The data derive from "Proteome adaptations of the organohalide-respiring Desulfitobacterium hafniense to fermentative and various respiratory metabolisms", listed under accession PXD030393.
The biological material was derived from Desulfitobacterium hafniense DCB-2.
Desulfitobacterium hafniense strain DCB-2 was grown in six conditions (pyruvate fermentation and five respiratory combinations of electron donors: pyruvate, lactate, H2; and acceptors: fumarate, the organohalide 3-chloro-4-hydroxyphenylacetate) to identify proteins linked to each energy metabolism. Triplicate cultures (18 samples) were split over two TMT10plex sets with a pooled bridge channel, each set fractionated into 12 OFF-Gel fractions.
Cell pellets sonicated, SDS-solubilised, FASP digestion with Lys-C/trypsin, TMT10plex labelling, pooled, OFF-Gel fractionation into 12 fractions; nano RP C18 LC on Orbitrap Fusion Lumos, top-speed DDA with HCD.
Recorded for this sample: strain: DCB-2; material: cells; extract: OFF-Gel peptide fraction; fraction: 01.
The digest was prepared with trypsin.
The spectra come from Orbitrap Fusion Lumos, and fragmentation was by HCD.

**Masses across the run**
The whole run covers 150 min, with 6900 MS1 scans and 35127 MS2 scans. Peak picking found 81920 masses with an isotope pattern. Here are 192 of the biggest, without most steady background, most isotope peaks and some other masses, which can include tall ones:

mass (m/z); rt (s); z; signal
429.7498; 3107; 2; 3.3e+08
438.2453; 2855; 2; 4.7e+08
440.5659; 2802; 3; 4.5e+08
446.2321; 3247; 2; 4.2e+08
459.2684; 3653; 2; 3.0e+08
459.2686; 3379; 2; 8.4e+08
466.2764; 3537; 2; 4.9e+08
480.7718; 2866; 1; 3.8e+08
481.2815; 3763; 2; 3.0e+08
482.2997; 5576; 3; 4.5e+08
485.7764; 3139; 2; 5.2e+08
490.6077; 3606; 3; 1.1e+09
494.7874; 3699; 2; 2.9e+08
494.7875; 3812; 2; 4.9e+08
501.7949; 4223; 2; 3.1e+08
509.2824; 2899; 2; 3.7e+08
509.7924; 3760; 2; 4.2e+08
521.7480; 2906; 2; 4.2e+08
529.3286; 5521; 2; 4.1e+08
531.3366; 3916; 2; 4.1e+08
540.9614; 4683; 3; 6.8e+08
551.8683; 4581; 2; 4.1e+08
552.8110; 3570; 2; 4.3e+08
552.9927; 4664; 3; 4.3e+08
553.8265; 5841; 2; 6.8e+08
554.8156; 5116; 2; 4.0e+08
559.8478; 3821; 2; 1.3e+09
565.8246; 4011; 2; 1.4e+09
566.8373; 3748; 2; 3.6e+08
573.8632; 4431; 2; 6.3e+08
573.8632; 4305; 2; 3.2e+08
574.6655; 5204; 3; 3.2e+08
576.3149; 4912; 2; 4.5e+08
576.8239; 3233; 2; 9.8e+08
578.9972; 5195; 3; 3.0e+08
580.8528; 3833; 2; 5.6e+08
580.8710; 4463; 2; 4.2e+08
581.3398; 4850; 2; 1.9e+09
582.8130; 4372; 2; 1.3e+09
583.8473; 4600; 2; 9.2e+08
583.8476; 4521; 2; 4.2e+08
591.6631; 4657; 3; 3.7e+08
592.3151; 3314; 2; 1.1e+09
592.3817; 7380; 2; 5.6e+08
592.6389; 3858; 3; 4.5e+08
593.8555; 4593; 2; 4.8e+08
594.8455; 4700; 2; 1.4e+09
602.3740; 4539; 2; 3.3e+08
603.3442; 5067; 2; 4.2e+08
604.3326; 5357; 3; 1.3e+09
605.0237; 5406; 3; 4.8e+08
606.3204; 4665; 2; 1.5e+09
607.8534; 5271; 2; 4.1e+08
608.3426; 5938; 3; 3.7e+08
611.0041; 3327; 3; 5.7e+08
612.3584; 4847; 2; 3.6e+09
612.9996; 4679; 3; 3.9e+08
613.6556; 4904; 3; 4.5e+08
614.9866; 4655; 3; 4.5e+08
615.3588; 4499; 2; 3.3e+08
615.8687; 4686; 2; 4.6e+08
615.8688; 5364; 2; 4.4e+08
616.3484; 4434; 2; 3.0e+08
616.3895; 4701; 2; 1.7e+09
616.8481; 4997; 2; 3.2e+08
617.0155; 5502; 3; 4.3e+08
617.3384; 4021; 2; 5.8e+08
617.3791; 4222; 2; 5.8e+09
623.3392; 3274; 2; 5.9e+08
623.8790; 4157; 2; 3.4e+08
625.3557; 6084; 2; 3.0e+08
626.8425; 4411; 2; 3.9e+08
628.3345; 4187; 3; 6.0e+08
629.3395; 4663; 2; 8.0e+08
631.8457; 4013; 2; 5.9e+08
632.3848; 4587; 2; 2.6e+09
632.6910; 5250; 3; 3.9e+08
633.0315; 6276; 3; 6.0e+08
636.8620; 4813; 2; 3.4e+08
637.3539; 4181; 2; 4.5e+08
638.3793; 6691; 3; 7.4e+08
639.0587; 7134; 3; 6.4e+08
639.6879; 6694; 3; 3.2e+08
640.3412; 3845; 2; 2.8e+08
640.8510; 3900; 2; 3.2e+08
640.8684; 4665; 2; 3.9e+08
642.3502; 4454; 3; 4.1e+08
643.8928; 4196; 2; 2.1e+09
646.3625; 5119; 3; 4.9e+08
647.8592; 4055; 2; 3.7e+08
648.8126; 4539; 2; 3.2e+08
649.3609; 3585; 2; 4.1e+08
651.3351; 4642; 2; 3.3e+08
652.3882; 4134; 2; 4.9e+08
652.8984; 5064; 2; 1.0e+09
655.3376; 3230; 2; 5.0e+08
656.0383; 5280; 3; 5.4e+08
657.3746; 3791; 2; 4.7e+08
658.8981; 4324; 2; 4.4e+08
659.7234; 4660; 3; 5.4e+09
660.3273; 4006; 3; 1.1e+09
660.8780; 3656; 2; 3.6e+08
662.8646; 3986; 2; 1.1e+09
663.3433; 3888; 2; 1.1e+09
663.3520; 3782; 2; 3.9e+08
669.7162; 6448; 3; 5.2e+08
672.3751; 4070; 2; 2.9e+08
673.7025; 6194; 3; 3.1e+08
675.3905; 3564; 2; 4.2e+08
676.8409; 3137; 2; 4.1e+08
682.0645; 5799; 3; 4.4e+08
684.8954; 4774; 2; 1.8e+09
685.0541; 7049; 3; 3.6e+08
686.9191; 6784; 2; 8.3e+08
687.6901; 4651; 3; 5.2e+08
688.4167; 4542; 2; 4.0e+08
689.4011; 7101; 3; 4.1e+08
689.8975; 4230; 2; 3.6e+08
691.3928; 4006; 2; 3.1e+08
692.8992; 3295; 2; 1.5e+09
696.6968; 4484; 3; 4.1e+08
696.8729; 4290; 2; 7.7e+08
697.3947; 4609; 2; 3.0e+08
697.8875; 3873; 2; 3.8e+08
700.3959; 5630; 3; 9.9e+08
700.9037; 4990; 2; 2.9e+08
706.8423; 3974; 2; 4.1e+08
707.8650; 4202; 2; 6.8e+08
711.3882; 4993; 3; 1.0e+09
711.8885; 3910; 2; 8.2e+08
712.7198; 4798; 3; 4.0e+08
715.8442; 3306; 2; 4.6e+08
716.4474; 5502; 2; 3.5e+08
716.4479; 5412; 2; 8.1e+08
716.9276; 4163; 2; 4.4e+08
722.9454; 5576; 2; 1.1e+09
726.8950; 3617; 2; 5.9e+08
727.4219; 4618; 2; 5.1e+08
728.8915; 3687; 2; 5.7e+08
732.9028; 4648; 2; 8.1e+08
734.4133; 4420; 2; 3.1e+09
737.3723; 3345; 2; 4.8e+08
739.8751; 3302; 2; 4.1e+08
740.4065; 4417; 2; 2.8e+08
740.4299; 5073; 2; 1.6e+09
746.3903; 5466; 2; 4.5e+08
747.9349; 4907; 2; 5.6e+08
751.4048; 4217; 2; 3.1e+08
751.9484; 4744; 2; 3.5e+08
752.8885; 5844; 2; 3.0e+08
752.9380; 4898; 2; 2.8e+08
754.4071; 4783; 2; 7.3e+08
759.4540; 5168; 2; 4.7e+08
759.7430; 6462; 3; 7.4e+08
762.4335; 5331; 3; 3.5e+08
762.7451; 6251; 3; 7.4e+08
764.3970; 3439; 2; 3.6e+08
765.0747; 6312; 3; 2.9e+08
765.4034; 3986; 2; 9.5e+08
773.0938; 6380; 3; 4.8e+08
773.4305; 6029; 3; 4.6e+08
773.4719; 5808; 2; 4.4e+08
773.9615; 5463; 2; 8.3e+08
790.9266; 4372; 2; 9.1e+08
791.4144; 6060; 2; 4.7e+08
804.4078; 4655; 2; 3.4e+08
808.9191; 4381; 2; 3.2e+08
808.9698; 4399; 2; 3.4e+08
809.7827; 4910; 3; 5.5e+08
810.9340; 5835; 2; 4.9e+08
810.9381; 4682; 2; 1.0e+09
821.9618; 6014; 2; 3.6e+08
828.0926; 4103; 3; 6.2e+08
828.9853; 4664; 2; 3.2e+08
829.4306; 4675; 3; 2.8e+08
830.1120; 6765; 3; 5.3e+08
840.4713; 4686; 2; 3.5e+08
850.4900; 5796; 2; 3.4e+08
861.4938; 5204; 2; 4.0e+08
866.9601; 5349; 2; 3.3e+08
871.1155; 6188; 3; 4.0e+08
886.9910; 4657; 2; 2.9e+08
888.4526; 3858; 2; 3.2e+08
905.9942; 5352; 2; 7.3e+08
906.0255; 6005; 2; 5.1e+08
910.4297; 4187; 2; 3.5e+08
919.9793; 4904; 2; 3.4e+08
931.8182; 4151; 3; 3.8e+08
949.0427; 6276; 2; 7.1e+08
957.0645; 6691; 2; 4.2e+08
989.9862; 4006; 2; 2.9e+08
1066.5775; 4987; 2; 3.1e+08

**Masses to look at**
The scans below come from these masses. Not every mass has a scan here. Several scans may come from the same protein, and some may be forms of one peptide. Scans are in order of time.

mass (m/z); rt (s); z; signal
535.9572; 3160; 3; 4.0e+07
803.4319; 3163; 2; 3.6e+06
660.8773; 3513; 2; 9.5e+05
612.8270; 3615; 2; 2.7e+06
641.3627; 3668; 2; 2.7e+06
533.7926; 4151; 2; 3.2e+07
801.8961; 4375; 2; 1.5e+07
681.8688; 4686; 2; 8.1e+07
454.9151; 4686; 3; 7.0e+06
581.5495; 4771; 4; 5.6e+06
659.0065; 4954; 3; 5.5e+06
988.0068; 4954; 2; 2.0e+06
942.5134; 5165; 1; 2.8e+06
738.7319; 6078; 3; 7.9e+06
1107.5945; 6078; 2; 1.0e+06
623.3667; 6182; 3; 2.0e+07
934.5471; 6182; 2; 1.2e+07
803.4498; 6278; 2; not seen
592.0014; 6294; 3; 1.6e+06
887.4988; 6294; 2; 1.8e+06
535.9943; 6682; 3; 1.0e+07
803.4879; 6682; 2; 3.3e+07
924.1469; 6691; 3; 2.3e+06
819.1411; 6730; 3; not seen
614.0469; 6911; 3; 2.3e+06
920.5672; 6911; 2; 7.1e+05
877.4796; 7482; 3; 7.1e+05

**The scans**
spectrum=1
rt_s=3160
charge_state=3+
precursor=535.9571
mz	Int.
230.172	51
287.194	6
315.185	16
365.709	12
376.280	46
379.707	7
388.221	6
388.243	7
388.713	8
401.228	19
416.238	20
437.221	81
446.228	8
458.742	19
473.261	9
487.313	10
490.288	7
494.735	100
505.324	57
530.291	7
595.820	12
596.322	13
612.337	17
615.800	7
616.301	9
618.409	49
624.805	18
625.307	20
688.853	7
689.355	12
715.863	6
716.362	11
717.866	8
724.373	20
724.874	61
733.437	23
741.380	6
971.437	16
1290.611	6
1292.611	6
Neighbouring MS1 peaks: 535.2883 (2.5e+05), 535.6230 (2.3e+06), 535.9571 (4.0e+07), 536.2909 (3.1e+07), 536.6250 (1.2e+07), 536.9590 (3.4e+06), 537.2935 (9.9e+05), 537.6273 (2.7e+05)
Fragment annotation: tag ion 230.172, b(1) 287.194, b(4) 2+ 315.185, y(1) 376.280, b(5) 2+ 379.707, a(2) 388.243, b(2) 416.238, b(6) 2+ 437.221, b(3) 473.261, y(2)-H2O 487.313, b(7) 2+ 494.735, y(2) 505.324, y(8) 2+ 595.820, y(8) 2+ iso1 596.322, b(4)-NH3 612.337, b(9) 2+ 615.800, b(9) 2+ iso1 616.301, y(3) 618.409, y(4) 733.437, b(5)-NH3 741.380, b(7)-NH3 971.437
Sequence: [TMT6plex]-GEGREDDIEK[TMT6plex]
Confidence in the match: 99%
From: NADH dehydrogenase (Quinone) (Dhaf_1397, B8FNS8)

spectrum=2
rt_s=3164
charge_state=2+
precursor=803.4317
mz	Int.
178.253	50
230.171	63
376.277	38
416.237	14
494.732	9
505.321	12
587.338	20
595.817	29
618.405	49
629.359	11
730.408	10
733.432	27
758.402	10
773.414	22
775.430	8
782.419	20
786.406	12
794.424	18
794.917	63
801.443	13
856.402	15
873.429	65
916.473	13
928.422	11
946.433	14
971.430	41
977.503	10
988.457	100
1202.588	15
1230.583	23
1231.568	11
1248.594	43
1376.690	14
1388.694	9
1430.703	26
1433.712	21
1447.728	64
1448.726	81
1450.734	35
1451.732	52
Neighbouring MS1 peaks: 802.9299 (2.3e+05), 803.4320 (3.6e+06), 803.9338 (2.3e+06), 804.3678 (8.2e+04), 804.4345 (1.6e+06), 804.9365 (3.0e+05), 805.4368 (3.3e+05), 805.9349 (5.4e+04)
The same neutral mass as scan 1, in a different charge state and at about the same time. Shared peaks include scan 1's b(2), b(7) 2+, y(1), y(2), y(3), y(4) and y(8) 2+.
Fragment annotation: tag ion 230.171, y(1) 376.277, b(2) 416.237, b(7) 2+ 494.732, y(2) 505.321, y(8) 2+ 595.817, y(3) 618.405, b(4) 629.359, a(5) 730.408, y(4) 733.432, b(5) 758.402, precursor-H2O 2+ 794.424, precursor-NH3 2+ 794.917, b(6)-NH3 856.402, b(6) 873.429, b(7)-NH3 971.430, y(6) 977.503, b(7) 988.457, a(9) 1202.588, b(9) 1230.583
Sequence: [TMT6plex]-GEGREDDIEK[TMT6plex]
Confidence in the match: 99%
From: NADH dehydrogenase (Quinone) (Dhaf_1397, B8FNS8)

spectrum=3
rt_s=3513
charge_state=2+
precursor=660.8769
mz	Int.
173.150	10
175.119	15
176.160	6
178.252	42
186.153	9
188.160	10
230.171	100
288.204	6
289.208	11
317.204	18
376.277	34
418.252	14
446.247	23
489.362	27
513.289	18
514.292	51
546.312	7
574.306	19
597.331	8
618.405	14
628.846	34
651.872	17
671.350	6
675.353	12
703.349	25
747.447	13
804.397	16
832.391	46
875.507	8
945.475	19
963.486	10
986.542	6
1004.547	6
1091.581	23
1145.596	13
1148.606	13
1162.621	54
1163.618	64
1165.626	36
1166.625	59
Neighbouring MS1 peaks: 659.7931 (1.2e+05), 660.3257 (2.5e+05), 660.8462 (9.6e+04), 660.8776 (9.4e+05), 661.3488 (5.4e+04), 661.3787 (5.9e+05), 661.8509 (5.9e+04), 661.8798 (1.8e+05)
Fragment annotation: tag ion 230.171, a(1) 289.208, b(1) 317.204, y(1) 376.277, a(2) 418.252, b(2) 446.247, y(2) 489.362, a(3) 546.312, b(3) 574.306, y(3) 618.405, precursor-H2O 2+ 651.872, a(4) 675.353, b(4) 703.349, y(4) 747.447, a(5) 804.397, b(5) 832.391, y(5) 875.507, b(6) 945.475, y(6)-H2O 986.542, y(6) 1004.547
Sequence: [TMT6plex]-SEQEELK[TMT6plex]
Confidence in the match: 99%
From: Ion transport 2 domain protein (Dhaf_2474, B8FU88)

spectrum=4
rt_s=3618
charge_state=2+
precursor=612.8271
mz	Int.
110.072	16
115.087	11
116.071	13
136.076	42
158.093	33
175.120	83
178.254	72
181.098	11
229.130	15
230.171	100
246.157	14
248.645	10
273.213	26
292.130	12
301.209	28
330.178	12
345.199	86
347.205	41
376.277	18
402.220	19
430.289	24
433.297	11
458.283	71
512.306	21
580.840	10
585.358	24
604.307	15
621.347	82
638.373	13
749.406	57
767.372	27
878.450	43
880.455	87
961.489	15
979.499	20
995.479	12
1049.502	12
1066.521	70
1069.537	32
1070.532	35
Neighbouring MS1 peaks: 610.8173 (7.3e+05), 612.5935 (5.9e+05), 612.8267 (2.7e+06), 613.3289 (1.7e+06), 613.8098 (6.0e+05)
Fragment annotation: immonium Y 136.076, y(1)-NH3 158.093, y(1) 175.120, y(2)-NH3 229.130, tag ion 230.171, y(2) 246.157, internal YQ 292.130, y(3)-NH3 330.178, b(1) 345.199, y(3) 347.205, a(2) 430.289, b(2) 458.283, y(5) 604.307, b(3) 621.347, b(4) 749.406, y(6) 767.372, b(5) 878.450, y(7) 880.455, b(6)-H2O 961.489, b(6) 979.499
Sequence: [TMT6plex]-DLYQETAR
Confidence in the match: 99%
From: Periplasmic binding protein (Dhaf_4265, B8FUK0)

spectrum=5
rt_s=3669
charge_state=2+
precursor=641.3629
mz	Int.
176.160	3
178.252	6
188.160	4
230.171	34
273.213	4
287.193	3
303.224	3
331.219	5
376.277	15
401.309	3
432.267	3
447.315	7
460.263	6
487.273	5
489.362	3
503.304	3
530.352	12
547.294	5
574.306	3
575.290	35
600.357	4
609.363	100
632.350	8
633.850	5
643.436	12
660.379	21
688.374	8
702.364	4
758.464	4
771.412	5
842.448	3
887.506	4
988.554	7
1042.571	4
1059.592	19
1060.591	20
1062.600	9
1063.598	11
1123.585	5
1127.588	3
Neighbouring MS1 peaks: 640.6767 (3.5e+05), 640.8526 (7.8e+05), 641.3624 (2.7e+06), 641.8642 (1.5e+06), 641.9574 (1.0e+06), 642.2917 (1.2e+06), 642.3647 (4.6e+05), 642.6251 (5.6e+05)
Fragment annotation: tag ion 230.171, a(1) 303.224, b(1) 331.219, y(1) 376.277, a(2) 432.267, y(2) 447.315, b(2) 460.263, y(3)-CH4SO 530.352, a(3) 547.294, b(3) 575.290, precursor-CH4SO 2+ 609.363, y(4)-CH4SO 643.436, a(4) 660.379, b(4) 688.374, y(5)-CH4SO 758.464, b(5)-CH4SO 771.412, b(6)-CH4SO 842.448, y(6)-CH4SO 887.506
Sequence: [TMT6plex]-TEDIM[Oxidation]AK[TMT6plex]
Confidence in the match: 99%
From: Periplasmic binding protein (Dhaf_4265, B8FUK0)

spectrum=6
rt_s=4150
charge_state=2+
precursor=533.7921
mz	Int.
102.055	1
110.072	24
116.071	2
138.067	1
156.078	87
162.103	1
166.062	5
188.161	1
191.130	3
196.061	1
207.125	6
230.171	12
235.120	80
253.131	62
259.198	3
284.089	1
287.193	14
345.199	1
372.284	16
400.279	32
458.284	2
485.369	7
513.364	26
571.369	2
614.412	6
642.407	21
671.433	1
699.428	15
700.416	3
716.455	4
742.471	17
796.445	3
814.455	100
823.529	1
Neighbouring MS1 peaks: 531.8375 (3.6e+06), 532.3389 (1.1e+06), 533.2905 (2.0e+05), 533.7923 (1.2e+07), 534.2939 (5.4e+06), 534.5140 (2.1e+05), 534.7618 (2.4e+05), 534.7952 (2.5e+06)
Fragment annotation: immonium E 102.055, immonium H 110.072, y(1)-H2O 138.067, y(1) 156.078, tag ion 230.171, y(2)-H2O 235.120, y(2) 253.131, a(1) 259.198, b(1) 287.193, a(2) 372.284, b(2) 400.279, a(3) 485.369, b(3) 513.364, a(4) 614.412, b(4) 642.407, a(5) 671.433, b(5) 699.428, b(6)-H2O 796.445, b(6) 814.455
Sequence: [TMT6plex]-GLLEGDPH
Confidence in the match: 99%
From: NADH dehydrogenase (Quinone) (Dhaf_1397, B8FNS8)

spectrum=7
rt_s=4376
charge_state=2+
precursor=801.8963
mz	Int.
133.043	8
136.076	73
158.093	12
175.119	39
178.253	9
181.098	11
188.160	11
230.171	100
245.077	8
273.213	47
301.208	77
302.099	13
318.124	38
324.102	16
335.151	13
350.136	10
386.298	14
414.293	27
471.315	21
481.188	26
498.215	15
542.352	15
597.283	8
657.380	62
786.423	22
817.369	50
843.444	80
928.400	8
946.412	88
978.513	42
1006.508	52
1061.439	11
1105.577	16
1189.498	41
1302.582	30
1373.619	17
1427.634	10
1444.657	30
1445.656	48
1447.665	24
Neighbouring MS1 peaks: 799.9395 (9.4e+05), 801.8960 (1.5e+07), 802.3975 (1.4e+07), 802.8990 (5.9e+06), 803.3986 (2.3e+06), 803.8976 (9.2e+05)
Fragment annotation: immonium C(cam) 133.043, immonium Y 136.076, y(1)-NH3 158.093, y(1) 175.119, tag ion 230.171, internal DE 245.077, a(1) 273.213, b(1) 301.208, internal DEG 302.099, y(2)-NH3 318.124, internal YC[Carbamidomethyl] 324.102, y(2) 335.151, internal EGY 350.136, a(2) 386.298, b(2) 414.293, b(3) 471.315, y(3)-NH3 481.188, y(3) 498.215, b(4) 542.352, y(4) 597.283, b(5) 657.380, b(6) 786.423, y(6) 817.369, b(7) 843.444, y(7)-H2O 928.400, y(7) 946.412, a(8) 978.513, b(8) 1006.508, y(8) 1061.439, b(9) 1105.577, y(10) 1189.498, y(11) 1302.582
Sequence: [TMT6plex]-AIGADEGYVYC[Carbamidomethyl]R
Confidence in the match: 99%
From: NADH dehydrogenase (Quinone) (Dhaf_1397, B8FNS8)

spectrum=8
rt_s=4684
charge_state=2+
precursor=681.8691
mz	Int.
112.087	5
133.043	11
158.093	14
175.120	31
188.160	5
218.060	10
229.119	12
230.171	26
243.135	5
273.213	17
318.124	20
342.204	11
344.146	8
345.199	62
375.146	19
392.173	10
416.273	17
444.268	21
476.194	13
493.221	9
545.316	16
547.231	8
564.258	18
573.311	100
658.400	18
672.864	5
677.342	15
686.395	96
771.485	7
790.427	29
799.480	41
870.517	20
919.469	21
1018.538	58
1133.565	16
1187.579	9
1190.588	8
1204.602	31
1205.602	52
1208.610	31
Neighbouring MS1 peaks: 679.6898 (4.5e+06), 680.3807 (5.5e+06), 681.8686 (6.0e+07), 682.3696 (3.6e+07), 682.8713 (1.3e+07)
Fragment annotation: immonium R-NH3 112.087, immonium C(cam) 133.043, y(1)-NH3 158.093, y(1) 175.120, internal GC[Carbamidomethyl] 218.060, internal VE 229.119, tag ion 230.171, internal EL 243.135, y(2)-NH3 318.124, internal VEL 342.204, b(1) 345.199, y(3)-NH3 375.146, y(3) 392.173, a(2) 416.273, b(2) 444.268, y(4)-NH3 476.194, y(4) 493.221, a(3) 545.316, y(5)-NH3 547.231, y(5) 564.258, b(3) 573.311, a(4) 658.400, precursor-H2O 2+ 672.864, y(6) 677.342, b(4) 686.395, a(5) 771.485, y(7) 790.427, b(5) 799.480, b(6) 870.517, y(8) 919.469, y(9) 1018.538
Sequence: [TMT6plex]-DVELIATGC[Carbamidomethyl]R
Confidence in the match: 99%
From: NADH dehydrogenase (Quinone) (Dhaf_1397, B8FNS8)

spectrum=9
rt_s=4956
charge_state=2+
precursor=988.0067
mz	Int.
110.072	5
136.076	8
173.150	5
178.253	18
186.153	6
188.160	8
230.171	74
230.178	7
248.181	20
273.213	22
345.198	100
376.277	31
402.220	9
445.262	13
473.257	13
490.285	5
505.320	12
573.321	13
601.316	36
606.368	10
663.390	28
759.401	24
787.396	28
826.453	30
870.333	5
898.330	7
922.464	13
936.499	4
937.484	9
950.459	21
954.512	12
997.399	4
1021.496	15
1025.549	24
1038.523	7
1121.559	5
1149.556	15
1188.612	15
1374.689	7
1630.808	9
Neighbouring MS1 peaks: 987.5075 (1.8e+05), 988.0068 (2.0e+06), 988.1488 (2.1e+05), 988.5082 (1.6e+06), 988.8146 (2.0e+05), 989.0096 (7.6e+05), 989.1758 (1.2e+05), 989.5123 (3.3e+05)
Fragment annotation: immonium Y 136.076, tag ion 230.171, b(1) 345.198, y(1) 376.277, b(2) 402.220, a(3) 445.262, b(3) 473.257, y(2) 505.320, a(4) 573.321, b(4) 601.316, y(3) 606.368, y(4) 663.390, a(5) 759.401, b(5) 787.396, y(5) 826.453, a(6) 922.464, y(6)-H2O 936.499, y(6)-NH3 937.484, b(6) 950.459, y(6) 954.512, b(7) 1021.496, y(7) 1025.549, a(8) 1121.559, b(8) 1149.556, y(8) 1188.612, y(9) 1374.689, y(12) 1630.808
Sequence: [TMT6plex]-N[Deamidated]GAQWYAQYGTEK[TMT6plex]
Confidence in the match: 99%
From: NADH dehydrogenase (Quinone) (Dhaf_1397, B8FNS8)

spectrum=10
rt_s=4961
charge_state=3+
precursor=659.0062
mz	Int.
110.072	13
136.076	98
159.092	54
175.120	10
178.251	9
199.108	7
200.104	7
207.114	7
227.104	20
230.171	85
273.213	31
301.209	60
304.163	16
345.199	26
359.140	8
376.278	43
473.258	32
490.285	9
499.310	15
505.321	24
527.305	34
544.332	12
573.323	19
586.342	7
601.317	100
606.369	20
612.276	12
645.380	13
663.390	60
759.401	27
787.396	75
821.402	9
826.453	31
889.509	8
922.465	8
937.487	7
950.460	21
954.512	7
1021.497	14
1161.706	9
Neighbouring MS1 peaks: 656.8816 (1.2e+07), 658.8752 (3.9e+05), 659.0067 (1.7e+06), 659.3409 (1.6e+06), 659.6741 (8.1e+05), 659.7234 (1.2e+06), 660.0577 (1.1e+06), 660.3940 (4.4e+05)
The same neutral mass as scan 9, in a different charge state and at about the same time. The peaks in common include scan 9's b(6), b(7), y(1), y(2), y(3), y(4), y(5) and y(6).
Fragment annotation: immonium Y 136.076, immonium W 159.092, internal AQ 200.104, tag ion 230.171, b(1) 345.199, y(1) 376.278, b(3) 473.258, y(2) 505.321, a(4) 573.323, b(4) 601.317, y(3) 606.369, y(4)-H2O 645.380, y(4) 663.390, a(5) 759.401, b(5) 787.396, y(5) 826.453, a(6) 922.465, y(6)-NH3 937.487, b(6) 950.460, y(6) 954.512, b(7) 1021.497
Sequence: [TMT6plex]-N[Deamidated]GAQWYAQYGTEK[TMT6plex]
Confidence in the match: 99%
From: NADH dehydrogenase (Quinone) (Dhaf_1397, B8FNS8)

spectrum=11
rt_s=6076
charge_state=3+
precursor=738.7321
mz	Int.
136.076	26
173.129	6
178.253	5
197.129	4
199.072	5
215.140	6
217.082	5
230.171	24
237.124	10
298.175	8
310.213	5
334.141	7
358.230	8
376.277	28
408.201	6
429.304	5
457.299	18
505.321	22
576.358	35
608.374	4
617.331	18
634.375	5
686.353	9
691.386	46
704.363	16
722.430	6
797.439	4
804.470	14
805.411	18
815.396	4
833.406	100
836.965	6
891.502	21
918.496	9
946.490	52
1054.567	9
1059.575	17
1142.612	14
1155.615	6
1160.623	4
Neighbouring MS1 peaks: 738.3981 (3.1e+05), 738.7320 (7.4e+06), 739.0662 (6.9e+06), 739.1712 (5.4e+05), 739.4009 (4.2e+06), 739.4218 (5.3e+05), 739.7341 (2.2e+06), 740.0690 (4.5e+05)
Fragment annotation: immonium Y 136.076, internal LT-H2O 197.129, internal SE-H2O 199.072, internal LT 215.140, internal SE 217.082, tag ion 230.171, b(2) 358.230, y(1) 376.277, a(3) 429.304, b(3) 457.299, y(2) 505.321, y(3) 576.358, b(4) 617.331, b(5)-H2O 686.353, y(4) 691.386, b(5) 704.363, y(5) 804.470, a(6) 805.411, b(6)-H2O 815.396, b(6) 833.406, y(6) 891.502, a(7) 918.496, b(7) 946.490, y(7) 1054.567, b(8) 1059.575, b(9)-H2O 1142.612, y(8) 1155.615, b(9) 1160.623
Sequence: [TMT6plex]-AGVC[Carbamidomethyl]SELLTYSIDAEK[TMT6plex]
Confidence in the match: 99%
From: NADH dehydrogenase (Quinone) (Dhaf_1397, B8FNS8)

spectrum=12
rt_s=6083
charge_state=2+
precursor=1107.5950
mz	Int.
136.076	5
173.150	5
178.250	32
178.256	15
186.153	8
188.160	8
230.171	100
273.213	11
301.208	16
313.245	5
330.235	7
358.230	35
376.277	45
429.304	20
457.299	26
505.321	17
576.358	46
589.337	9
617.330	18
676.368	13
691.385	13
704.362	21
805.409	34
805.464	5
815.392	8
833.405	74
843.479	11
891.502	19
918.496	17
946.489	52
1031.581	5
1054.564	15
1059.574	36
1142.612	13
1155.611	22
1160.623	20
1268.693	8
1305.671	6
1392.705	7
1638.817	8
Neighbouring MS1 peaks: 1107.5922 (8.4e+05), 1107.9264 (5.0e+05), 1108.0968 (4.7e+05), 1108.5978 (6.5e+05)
Same neutral mass as scan 11, at another charge and at about the same time. Recurring here: scan 11's b(9), y(1), y(2), y(3), y(4), y(6), y(7) and y(8).
Fragment annotation: immonium Y 136.076, tag ion 230.171, a(1) 273.213, b(1) 301.208, a(2) 330.235, b(2) 358.230, y(1) 376.277, a(3) 429.304, b(3) 457.299, y(2) 505.321, y(3) 576.358, a(4) 589.337, b(4) 617.330, a(5) 676.368, y(4) 691.385, b(5) 704.362, a(6) 805.409, b(6)-H2O 815.392, b(6) 833.405, y(6) 891.502, a(7) 918.496, b(7) 946.489, a(8) 1031.581, y(7) 1054.564, b(8) 1059.574, b(9)-H2O 1142.612, y(8) 1155.611, b(9) 1160.623, y(9) 1268.693, b(10)-H2O 1305.671, b(11)-H2O 1392.705, b(13) 1638.817
Sequence: [TMT6plex]-AGVC[Carbamidomethyl]SELLTYSIDAEK[TMT6plex]
Confidence in the match: 99%
From: NADH dehydrogenase (Quinone) (Dhaf_1397, B8FNS8)

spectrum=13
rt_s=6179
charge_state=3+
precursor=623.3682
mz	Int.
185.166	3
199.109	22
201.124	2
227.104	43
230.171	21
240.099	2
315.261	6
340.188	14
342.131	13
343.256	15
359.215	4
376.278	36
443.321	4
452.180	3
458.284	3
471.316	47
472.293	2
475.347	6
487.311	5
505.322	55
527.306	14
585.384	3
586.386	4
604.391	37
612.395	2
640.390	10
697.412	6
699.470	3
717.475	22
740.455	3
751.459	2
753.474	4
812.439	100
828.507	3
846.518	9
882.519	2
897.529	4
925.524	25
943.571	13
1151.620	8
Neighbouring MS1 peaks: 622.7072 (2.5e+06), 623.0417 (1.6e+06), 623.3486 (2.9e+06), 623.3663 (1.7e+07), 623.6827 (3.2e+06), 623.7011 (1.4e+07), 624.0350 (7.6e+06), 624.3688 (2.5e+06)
Fragment annotation: internal PE-CO 199.109, internal PE 227.104, tag ion 230.171, a(1) 315.261, internal IPE 340.188, internal PED 342.131, b(1) 343.256, y(1) 376.278, a(2) 443.321, b(2) 471.316, y(6) 2+ 472.293, y(2)-H2O 487.311, y(2) 505.322, y(3) 604.391, b(4) 697.412, y(4)-H2O 699.470, y(4) 717.475, b(5) 812.439, y(5)-H2O 828.507, y(5) 846.518, a(6) 897.529, b(6) 925.524, y(6) 943.571, b(8) 1151.620
Sequence: [TMT6plex]-IQPEDIPELVEK[TMT6plex]
Confidence in the match: 99%
From: NADH dehydrogenase (Quinone) (Dhaf_1397, B8FNS8)

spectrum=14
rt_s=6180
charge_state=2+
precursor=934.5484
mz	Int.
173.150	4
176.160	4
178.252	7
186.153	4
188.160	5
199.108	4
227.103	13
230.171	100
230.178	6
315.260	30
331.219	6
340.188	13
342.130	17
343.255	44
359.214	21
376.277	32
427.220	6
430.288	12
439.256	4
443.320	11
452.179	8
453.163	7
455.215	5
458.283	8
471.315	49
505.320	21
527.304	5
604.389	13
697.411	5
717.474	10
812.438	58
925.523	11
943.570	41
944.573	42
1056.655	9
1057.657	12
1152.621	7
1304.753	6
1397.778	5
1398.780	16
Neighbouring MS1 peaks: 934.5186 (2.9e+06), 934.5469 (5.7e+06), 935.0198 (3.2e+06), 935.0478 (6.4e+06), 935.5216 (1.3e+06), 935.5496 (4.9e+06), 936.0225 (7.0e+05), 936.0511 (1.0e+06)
The same neutral mass as scan 13, in a different charge state and at about the same time. Shared peaks include scan 13's b(4), b(5), b(6), y(1), y(2), y(3), y(4) and y(6).
Fragment annotation: internal PE-CO 199.108, internal PE 227.103, tag ion 230.171, a(1) 315.260, internal IPE 340.188, internal PED 342.130, b(1) 343.255, y(1) 376.277, internal PELV 439.256, a(2) 443.320, internal PEDI 455.215, b(2) 471.315, y(2) 505.320, y(3) 604.389, b(4) 697.411, y(4) 717.474, b(5) 812.438, b(6) 925.523, y(6) 943.570, y(6) iso1 944.573, y(7) 1056.655, y(7) iso1 1057.657, y(10) 1397.778
Sequence: [TMT6plex]-IQPEDIPELVEK[TMT6plex]
Confidence in the match: 99%
From: NADH dehydrogenase (Quinone) (Dhaf_1397, B8FNS8)

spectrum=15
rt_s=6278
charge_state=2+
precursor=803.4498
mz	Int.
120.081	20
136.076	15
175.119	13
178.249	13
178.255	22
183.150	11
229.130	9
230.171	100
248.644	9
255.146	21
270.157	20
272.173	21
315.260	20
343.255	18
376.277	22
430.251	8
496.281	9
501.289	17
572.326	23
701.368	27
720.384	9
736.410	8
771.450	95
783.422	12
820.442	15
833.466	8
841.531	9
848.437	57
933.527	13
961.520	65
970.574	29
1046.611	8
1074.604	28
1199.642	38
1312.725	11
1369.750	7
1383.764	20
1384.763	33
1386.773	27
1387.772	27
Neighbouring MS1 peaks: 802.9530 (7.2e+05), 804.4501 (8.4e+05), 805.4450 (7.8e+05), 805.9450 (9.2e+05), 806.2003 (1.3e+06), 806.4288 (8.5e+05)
Fragment annotation: immonium F 120.081, y(1) 175.119, tag ion 230.171, y(2)-NH3 255.146, y(2) 272.173, a(1) 315.260, b(1) 343.255, b(4) 572.326, b(5) 701.368, precursor-CH4SO 2+ 771.450, a(6) 820.442, y(7)-CH4SO 841.531, b(6) 848.437, a(7) 933.527, b(7) 961.520, y(8)-CH4SO 970.574, a(8) 1046.611, b(8) 1074.604, y(11)-CH4SO 1199.642
Sequence: [TMT6plex]-IGGDEFIILM[Oxidation]PR
Confidence in the match: 99%
From: Diguanylate cyclase and metal dependent phosphohydrolase (Dhaf_2264, B8FST4)

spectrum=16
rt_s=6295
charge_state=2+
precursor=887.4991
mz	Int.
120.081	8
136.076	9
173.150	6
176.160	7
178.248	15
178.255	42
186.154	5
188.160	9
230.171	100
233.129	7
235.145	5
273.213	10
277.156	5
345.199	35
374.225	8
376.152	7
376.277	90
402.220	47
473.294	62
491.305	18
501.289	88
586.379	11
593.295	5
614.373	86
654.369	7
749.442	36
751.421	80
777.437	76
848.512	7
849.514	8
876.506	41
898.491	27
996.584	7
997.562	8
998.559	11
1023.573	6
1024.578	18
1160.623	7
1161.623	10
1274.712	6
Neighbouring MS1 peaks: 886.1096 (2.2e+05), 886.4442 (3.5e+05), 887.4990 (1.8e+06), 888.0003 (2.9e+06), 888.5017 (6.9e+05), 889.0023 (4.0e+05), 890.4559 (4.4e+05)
Fragment annotation: immonium F 120.081, immonium Y 136.076, tag ion 230.171, internal LY 277.156, b(1) 345.199, a(2) 374.225, internal PYD 376.152, y(1) 376.277, b(2) 402.220, a(3) 473.294, y(2) 491.305, b(3) 501.289, a(4) 586.379, b(4) 614.373, y(3) 654.369, a(5) 749.442, y(4) 751.421, b(5) 777.437, a(6) 848.512, b(6) 876.506, y(5) 898.491, y(6) 997.562, b(7) 1023.573, y(7) 1160.623, y(7) iso1 1161.623
Sequence: [TMT6plex]-DGVLYVFPYDK[TMT6plex]
Confidence in the match: 99%
From: Membrane protein NfeD2 N-terminal transmembrane domain-containing protein (Dhaf_3316, B8G2I4)

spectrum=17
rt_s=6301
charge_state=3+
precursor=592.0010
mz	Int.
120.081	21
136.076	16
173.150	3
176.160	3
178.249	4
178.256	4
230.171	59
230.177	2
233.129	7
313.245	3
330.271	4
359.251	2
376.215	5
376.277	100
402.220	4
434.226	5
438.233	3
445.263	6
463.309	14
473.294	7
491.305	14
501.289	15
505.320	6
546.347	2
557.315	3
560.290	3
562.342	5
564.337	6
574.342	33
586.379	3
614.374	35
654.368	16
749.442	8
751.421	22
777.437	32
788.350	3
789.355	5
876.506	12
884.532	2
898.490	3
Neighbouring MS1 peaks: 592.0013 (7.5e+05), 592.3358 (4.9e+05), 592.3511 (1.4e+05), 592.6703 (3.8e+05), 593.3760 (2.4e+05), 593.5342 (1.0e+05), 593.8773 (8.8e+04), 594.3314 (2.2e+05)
The same neutral mass as scan 16, in a different charge state and at about the same time. The peaks in common include that scan's b(4), b(5), b(6), y(1), y(2), y(3), y(4) and y(5).
Fragment annotation: immonium F 120.081, immonium Y 136.076, tag ion 230.171, y(1)-NH3 359.251, y(4) 2+ 376.215, y(1) 376.277, b(2) 402.220, a(3) 473.294, y(2) 491.305, b(3) 501.289, a(4) 586.379, b(4) 614.374, y(3) 654.368, a(5) 749.442, y(4) 751.421, b(5) 777.437, b(6) 876.506, y(5) 898.490
Sequence: [TMT6plex]-DGVLYVFPYDK[TMT6plex]
Confidence in the match: 99%
From: Membrane protein NfeD2 N-terminal transmembrane domain-containing protein (Dhaf_3316, B8G2I4)

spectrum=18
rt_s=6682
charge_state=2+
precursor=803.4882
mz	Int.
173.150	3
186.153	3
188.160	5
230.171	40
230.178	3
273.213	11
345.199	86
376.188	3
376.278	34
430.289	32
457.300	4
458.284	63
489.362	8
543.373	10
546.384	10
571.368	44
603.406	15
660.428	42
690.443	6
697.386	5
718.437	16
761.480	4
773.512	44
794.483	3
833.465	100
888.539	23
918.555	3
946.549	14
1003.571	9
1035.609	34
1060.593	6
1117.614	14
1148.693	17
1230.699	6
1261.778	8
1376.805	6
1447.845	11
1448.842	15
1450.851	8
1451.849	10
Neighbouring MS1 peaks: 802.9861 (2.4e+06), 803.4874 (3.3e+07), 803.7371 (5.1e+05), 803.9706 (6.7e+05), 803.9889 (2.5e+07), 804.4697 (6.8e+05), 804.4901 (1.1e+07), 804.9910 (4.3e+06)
Fragment annotation: tag ion 230.171, b(1) 345.199, internal IFD 376.188, y(1) 376.278, a(2) 430.289, b(2) 458.284, y(2) 489.362, a(3) 543.373, y(3) 546.384, b(3) 571.368, y(4) 603.406, y(5) 660.428, a(4) 690.443, b(4) 718.437, y(6) 773.512, precursor-H2O 2+ 794.483, b(5) 833.465, y(7) 888.539, a(6) 918.555, b(6) 946.549, b(7) 1003.571, y(8) 1035.609, b(8) 1060.593, b(9) 1117.614, y(9) 1148.693, b(10) 1230.699, y(10) 1261.778
Sequence: [TMT6plex]-DIIFDIGGGIK[TMT6plex]
Confidence in the match: 99%
From: NADH dehydrogenase (Quinone) (Dhaf_1397, B8FNS8)

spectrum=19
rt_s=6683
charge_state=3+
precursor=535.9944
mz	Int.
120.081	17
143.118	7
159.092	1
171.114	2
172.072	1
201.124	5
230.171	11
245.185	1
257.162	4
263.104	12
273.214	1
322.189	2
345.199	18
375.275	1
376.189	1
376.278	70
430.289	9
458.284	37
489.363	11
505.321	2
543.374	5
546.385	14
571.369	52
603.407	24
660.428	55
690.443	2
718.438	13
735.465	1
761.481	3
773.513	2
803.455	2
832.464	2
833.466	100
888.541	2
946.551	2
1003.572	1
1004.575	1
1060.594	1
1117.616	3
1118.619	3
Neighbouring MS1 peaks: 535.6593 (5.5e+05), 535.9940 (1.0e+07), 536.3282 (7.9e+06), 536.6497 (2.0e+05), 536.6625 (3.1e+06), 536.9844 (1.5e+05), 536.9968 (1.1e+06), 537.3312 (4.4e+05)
The same neutral mass as scan 18, in a different charge state and at about the same time. Shared peaks include scan 18's b(9), y(1), y(2), y(3), y(4), y(5), y(6) and y(7).
Fragment annotation: immonium F 120.081, internal IG-CO 143.118, internal IG 171.114, internal GGG 172.072, tag ion 230.171, y(2) 2+ 245.185, internal FD 263.104, b(1) 345.199, internal IFD 376.189, y(1) 376.278, a(2) 430.289, b(2) 458.284, y(2) 489.363, a(3) 543.374, y(3) 546.385, b(3) 571.369, y(4) 603.407, y(5) 660.428, a(4) 690.443, b(4) 718.438, y(6) 773.513, b(5) 833.466, y(7) 888.541, b(6) 946.551, b(7) 1003.572, b(7) iso1 1004.575, b(8) 1060.594, b(9) 1117.616, b(9) iso1 1118.619
Sequence: [TMT6plex]-DIIFDIGGGIK[TMT6plex]
Confidence in the match: 99%
From: NADH dehydrogenase (Quinone) (Dhaf_1397, B8FNS8)

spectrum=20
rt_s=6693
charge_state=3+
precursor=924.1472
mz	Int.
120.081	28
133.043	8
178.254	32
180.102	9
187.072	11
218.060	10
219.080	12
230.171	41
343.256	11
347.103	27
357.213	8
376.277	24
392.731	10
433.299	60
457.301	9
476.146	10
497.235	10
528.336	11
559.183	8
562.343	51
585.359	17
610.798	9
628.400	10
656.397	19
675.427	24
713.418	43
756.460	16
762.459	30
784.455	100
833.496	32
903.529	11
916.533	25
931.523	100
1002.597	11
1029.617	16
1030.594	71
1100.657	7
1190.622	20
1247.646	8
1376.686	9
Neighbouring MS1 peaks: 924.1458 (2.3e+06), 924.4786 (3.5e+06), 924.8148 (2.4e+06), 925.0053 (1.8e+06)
Fragment annotation: immonium F 120.081, immonium C(cam) 133.043, internal GE 187.072, internal C[Carbamidomethyl]G 218.060, internal M[Oxidation]A 219.080, tag ion 230.171, b(1) 343.256, internal C[Carbamidomethyl]GE 347.103, y(1) 376.277, y(2) 433.299, b(2) 457.301, internal C[Carbamidomethyl]GEE 476.146, b(3) 528.336, y(3) 562.343, b(4) 585.359, a(5) 628.400, b(5) 656.397, y(4) 675.427, b(6) 713.418, a(7) 756.460, y(5) 762.459, b(7) 784.455, y(6) 833.496, a(8) 903.529, y(7)-CH4SO 916.533, b(8) 931.523, a(9) 1002.597, y(8)-CH4SO 1029.617, b(9) 1030.594, y(9)-CH4SO 1100.657, b(10) 1190.622, b(11) 1247.646, b(12) 1376.686
Sequence: [TMT6plex]-INAGAGAFVC[Carbamidomethyl]GEETALM[Oxidation]ASIEGK[TMT6plex]
Confidence in the match: 99%
From: NADH dehydrogenase (Quinone) (Dhaf_1397, B8FNS8)

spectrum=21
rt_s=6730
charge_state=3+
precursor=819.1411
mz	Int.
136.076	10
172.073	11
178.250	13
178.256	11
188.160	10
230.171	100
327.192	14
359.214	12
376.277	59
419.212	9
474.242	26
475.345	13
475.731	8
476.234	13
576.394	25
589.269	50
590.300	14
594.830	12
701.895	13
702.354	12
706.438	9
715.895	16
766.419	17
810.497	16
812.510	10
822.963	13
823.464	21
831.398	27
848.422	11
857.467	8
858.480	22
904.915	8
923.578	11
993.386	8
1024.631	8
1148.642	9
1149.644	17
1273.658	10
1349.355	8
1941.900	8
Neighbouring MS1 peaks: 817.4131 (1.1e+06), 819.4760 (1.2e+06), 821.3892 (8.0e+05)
Fragment annotation: immonium Y 136.076, tag ion 230.171, b(1) 359.214, y(1) 376.277, b(2) 474.242, y(2) 475.345, y(3) 576.394, b(3) 589.269, b(6) 2+ 594.830, b(4) 702.354, b(8) 2+ 715.895, b(9) 2+ 766.419, y(5) 810.497, y(10) 2+ 812.510, b(10) 2+ 822.963, b(10) 2+ iso1 823.464, b(5) 831.398, b(11) 2+ 858.480, y(6) 923.578, y(7) 1024.631
Sequence: [TMT6plex]-EDDIEK[TMT6plex]LETLAYTVK[TMT6plex] picked at isotope +1
Confidence in the match: 99%
From: NADH dehydrogenase (Quinone) (Dhaf_1397, B8FNS8)

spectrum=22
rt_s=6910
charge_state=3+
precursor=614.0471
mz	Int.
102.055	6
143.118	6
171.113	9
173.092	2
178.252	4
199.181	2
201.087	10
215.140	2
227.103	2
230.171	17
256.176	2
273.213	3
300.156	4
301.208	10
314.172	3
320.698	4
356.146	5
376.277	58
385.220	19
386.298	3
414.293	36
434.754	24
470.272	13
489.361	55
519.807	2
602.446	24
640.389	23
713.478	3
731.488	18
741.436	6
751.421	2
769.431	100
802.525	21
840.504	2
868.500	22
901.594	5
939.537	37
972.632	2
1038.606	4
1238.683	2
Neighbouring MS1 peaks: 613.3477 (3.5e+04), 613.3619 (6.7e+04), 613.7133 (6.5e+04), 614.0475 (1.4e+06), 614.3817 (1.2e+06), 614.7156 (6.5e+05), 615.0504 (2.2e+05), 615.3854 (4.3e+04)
Fragment annotation: immonium E 102.055, internal VA-CO 143.118, internal VA 171.113, internal AE-CO 173.092, internal AE 201.087, internal PE 227.103, tag ion 230.171, a(1) 273.213, internal EVA 300.156, b(1) 301.208, internal AEL 314.172, internal PEE 356.146, y(1) 376.277, a(2) 386.298, b(2) 414.293, y(2) 489.361, y(3) 602.446, b(4) 640.389, y(4)-H2O 713.478, y(4) 731.488, a(5) 741.436, b(5)-H2O 751.421, b(5) 769.431, y(5) 802.525, a(6) 840.504, b(6) 868.500, y(6) 901.594, b(7) 939.537, y(7) 972.632, b(8) 1038.606, b(10) 1238.683
Sequence: [TMT6plex]-ALPEEVAVAELIK[TMT6plex]
Confidence in the match: 99%
From: Diguanylate cyclase and metal dependent phosphohydrolase (Dhaf_2264, B8FST4)

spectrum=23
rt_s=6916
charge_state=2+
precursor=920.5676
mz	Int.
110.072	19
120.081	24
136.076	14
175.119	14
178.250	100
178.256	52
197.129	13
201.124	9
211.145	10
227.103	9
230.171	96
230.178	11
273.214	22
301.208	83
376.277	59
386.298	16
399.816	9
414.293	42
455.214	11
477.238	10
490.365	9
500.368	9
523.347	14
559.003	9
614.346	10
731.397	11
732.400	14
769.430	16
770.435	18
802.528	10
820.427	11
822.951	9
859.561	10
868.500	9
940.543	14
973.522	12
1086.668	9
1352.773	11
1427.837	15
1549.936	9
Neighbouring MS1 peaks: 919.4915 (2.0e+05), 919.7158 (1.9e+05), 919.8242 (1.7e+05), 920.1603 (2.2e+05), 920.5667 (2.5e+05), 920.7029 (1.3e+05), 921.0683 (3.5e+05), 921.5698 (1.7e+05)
Same neutral mass as scan 22, at another charge and at about the same time. The peaks in common include scan 22's b(1), b(2), b(5), b(6), y(1) and y(5).
Fragment annotation: tag ion 230.171, a(1) 273.214, b(1) 301.208, y(1) 376.277, a(2) 386.298, b(2) 414.293, internal PEEV 455.214, b(5) 769.430, y(5) 802.528, b(6) 868.500
Sequence: [TMT6plex]-ALPEEVAVAELIK[TMT6plex]
Confidence in the match: 99%
From: Diguanylate cyclase and metal dependent phosphohydrolase (Dhaf_2264, B8FST4)

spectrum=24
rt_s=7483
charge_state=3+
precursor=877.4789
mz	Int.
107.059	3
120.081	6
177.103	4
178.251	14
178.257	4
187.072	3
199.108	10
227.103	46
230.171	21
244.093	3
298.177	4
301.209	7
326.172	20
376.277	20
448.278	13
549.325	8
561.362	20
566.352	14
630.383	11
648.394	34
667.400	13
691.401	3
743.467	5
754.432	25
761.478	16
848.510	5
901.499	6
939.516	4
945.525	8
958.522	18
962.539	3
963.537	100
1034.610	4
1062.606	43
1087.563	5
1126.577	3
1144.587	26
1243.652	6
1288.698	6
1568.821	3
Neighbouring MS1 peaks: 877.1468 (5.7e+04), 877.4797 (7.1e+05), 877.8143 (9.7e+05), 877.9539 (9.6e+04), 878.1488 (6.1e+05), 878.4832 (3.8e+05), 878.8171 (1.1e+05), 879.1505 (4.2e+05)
Fragment annotation: immonium F 120.081, internal GE 187.072, internal PE-CO 199.108, internal PE 227.103, tag ion 230.171, internal GEG 244.093, b(1) 301.209, internal VPE 326.172, y(1) 376.277, b(2) 448.278, y(2)-NH3 549.325, b(3) 561.362, y(2) 566.352, b(4)-H2O 630.383, b(4) 648.394, y(3) 667.400, b(5)-H2O 743.467, y(4) 754.432, b(5) 761.478, b(6) 848.510, y(5) 901.499, b(7)-H2O 945.525, y(6) 958.522, b(7) 963.537, a(8) 1034.610, b(8) 1062.606, y(7) 1087.563, y(8)-H2O 1126.577, y(8) 1144.587, y(9) 1243.652, b(10) 1288.698, y(12) 1568.821
Sequence: [TMT6plex]-AFLSISDVPEVVGEGFSTW[Trp->Kynurenin]K[TMT6plex]
Confidence in the match: 90%
From: DUF2179 domain-containing protein (Dhaf_3014, B8FYW4)

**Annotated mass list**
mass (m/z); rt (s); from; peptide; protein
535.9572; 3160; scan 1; [TMT6plex]-GEGREDDIEK[TMT6plex]; NADH dehydrogenase (Quinone) (B8FNS8)
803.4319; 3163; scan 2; [TMT6plex]-GEGREDDIEK[TMT6plex]; NADH dehydrogenase (Quinone) (B8FNS8)
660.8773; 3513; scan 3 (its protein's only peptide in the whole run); [TMT6plex]-SEQEELK[TMT6plex]; Ion transport 2 domain protein (B8FU88) (rests on one peptide)
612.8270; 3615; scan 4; [TMT6plex]-DLYQETAR; Periplasmic binding protein (B8FUK0)
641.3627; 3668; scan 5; [TMT6plex]-TEDIM[Oxidation]AK[TMT6plex]; Periplasmic binding protein (B8FUK0)
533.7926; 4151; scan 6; [TMT6plex]-GLLEGDPH; NADH dehydrogenase (Quinone) (B8FNS8)
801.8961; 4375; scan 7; [TMT6plex]-AIGADEGYVYC[Carbamidomethyl]R; NADH dehydrogenase (Quinone) (B8FNS8)
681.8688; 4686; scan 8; [TMT6plex]-DVELIATGC[Carbamidomethyl]R; NADH dehydrogenase (Quinone) (B8FNS8)
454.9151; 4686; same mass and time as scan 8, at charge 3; [TMT6plex]-DVELIATGC[Carbamidomethyl]R; NADH dehydrogenase (Quinone) (B8FNS8)
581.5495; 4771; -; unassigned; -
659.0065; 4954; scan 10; [TMT6plex]-N[Deamidated]GAQWYAQYGTEK[TMT6plex]; NADH dehydrogenase (Quinone) (B8FNS8)
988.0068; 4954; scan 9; [TMT6plex]-N[Deamidated]GAQWYAQYGTEK[TMT6plex]; NADH dehydrogenase (Quinone) (B8FNS8)
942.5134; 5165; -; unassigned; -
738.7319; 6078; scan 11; [TMT6plex]-AGVC[Carbamidomethyl]SELLTYSIDAEK[TMT6plex]; NADH dehydrogenase (Quinone) (B8FNS8)
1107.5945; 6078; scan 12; [TMT6plex]-AGVC[Carbamidomethyl]SELLTYSIDAEK[TMT6plex]; NADH dehydrogenase (Quinone) (B8FNS8)
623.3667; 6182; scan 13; [TMT6plex]-IQPEDIPELVEK[TMT6plex]; NADH dehydrogenase (Quinone) (B8FNS8)
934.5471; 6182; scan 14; [TMT6plex]-IQPEDIPELVEK[TMT6plex]; NADH dehydrogenase (Quinone) (B8FNS8)
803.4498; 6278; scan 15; [TMT6plex]-IGGDEFIILM[Oxidation]PR; Diguanylate cyclase and metal dependent phosphohydrolase (B8FST4)
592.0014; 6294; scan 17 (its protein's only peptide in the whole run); [TMT6plex]-DGVLYVFPYDK[TMT6plex]; Membrane protein NfeD2 N-terminal transmembrane domain-containing protein (B8G2I4) (rests on one peptide)
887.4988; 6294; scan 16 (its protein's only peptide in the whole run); [TMT6plex]-DGVLYVFPYDK[TMT6plex]; Membrane protein NfeD2 N-terminal transmembrane domain-containing protein (B8G2I4) (rests on one peptide)
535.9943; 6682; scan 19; [TMT6plex]-DIIFDIGGGIK[TMT6plex]; NADH dehydrogenase (Quinone) (B8FNS8)
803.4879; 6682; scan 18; [TMT6plex]-DIIFDIGGGIK[TMT6plex]; NADH dehydrogenase (Quinone) (B8FNS8)
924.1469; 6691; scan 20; [TMT6plex]-INAGAGAFVC[Carbamidomethyl]GEETALM[Oxidation]ASIEGK[TMT6plex]; NADH dehydrogenase (Quinone) (B8FNS8)
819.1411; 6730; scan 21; [TMT6plex]-EDDIEK[TMT6plex]LETLAYTVK[TMT6plex] picked at isotope +1; NADH dehydrogenase (Quinone) (B8FNS8)
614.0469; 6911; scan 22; [TMT6plex]-ALPEEVAVAELIK[TMT6plex]; Diguanylate cyclase and metal dependent phosphohydrolase (B8FST4)
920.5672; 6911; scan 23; [TMT6plex]-ALPEEVAVAELIK[TMT6plex]; Diguanylate cyclase and metal dependent phosphohydrolase (B8FST4)
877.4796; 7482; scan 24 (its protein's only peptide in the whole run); [TMT6plex]-AFLSISDVPEVVGEGFSTW[Trp->Kynurenin]K[TMT6plex]; DUF2179 domain-containing protein (B8FYW4) (rests on one peptide)

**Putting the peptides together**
- Scans 1, 2, 6, 7, 8, 9, 10, 11, 12, 13, 14, 18, 19, 20 and 21: 10 peptides of NADH dehydrogenase (Quinone) (Dhaf_1397, B8FNS8). These scans cover residues 41-50, 71-82, 207-214, 226-237, 275-297, 335-347, 376-386, 478-496 and 533-548 of its 597 residues.
- Scans 4 and 5: 2 peptides of Periplasmic binding protein (Dhaf_4265, B8FUK0). These scans cover residues 223-229 and 361-368 of its 393 residues.
- Scans 15, 22 and 23: 2 peptides of Diguanylate cyclase and metal dependent phosphohydrolase (Dhaf_2264, B8FST4). These scans cover residues 450-461 and 676-688 of its 719 residues.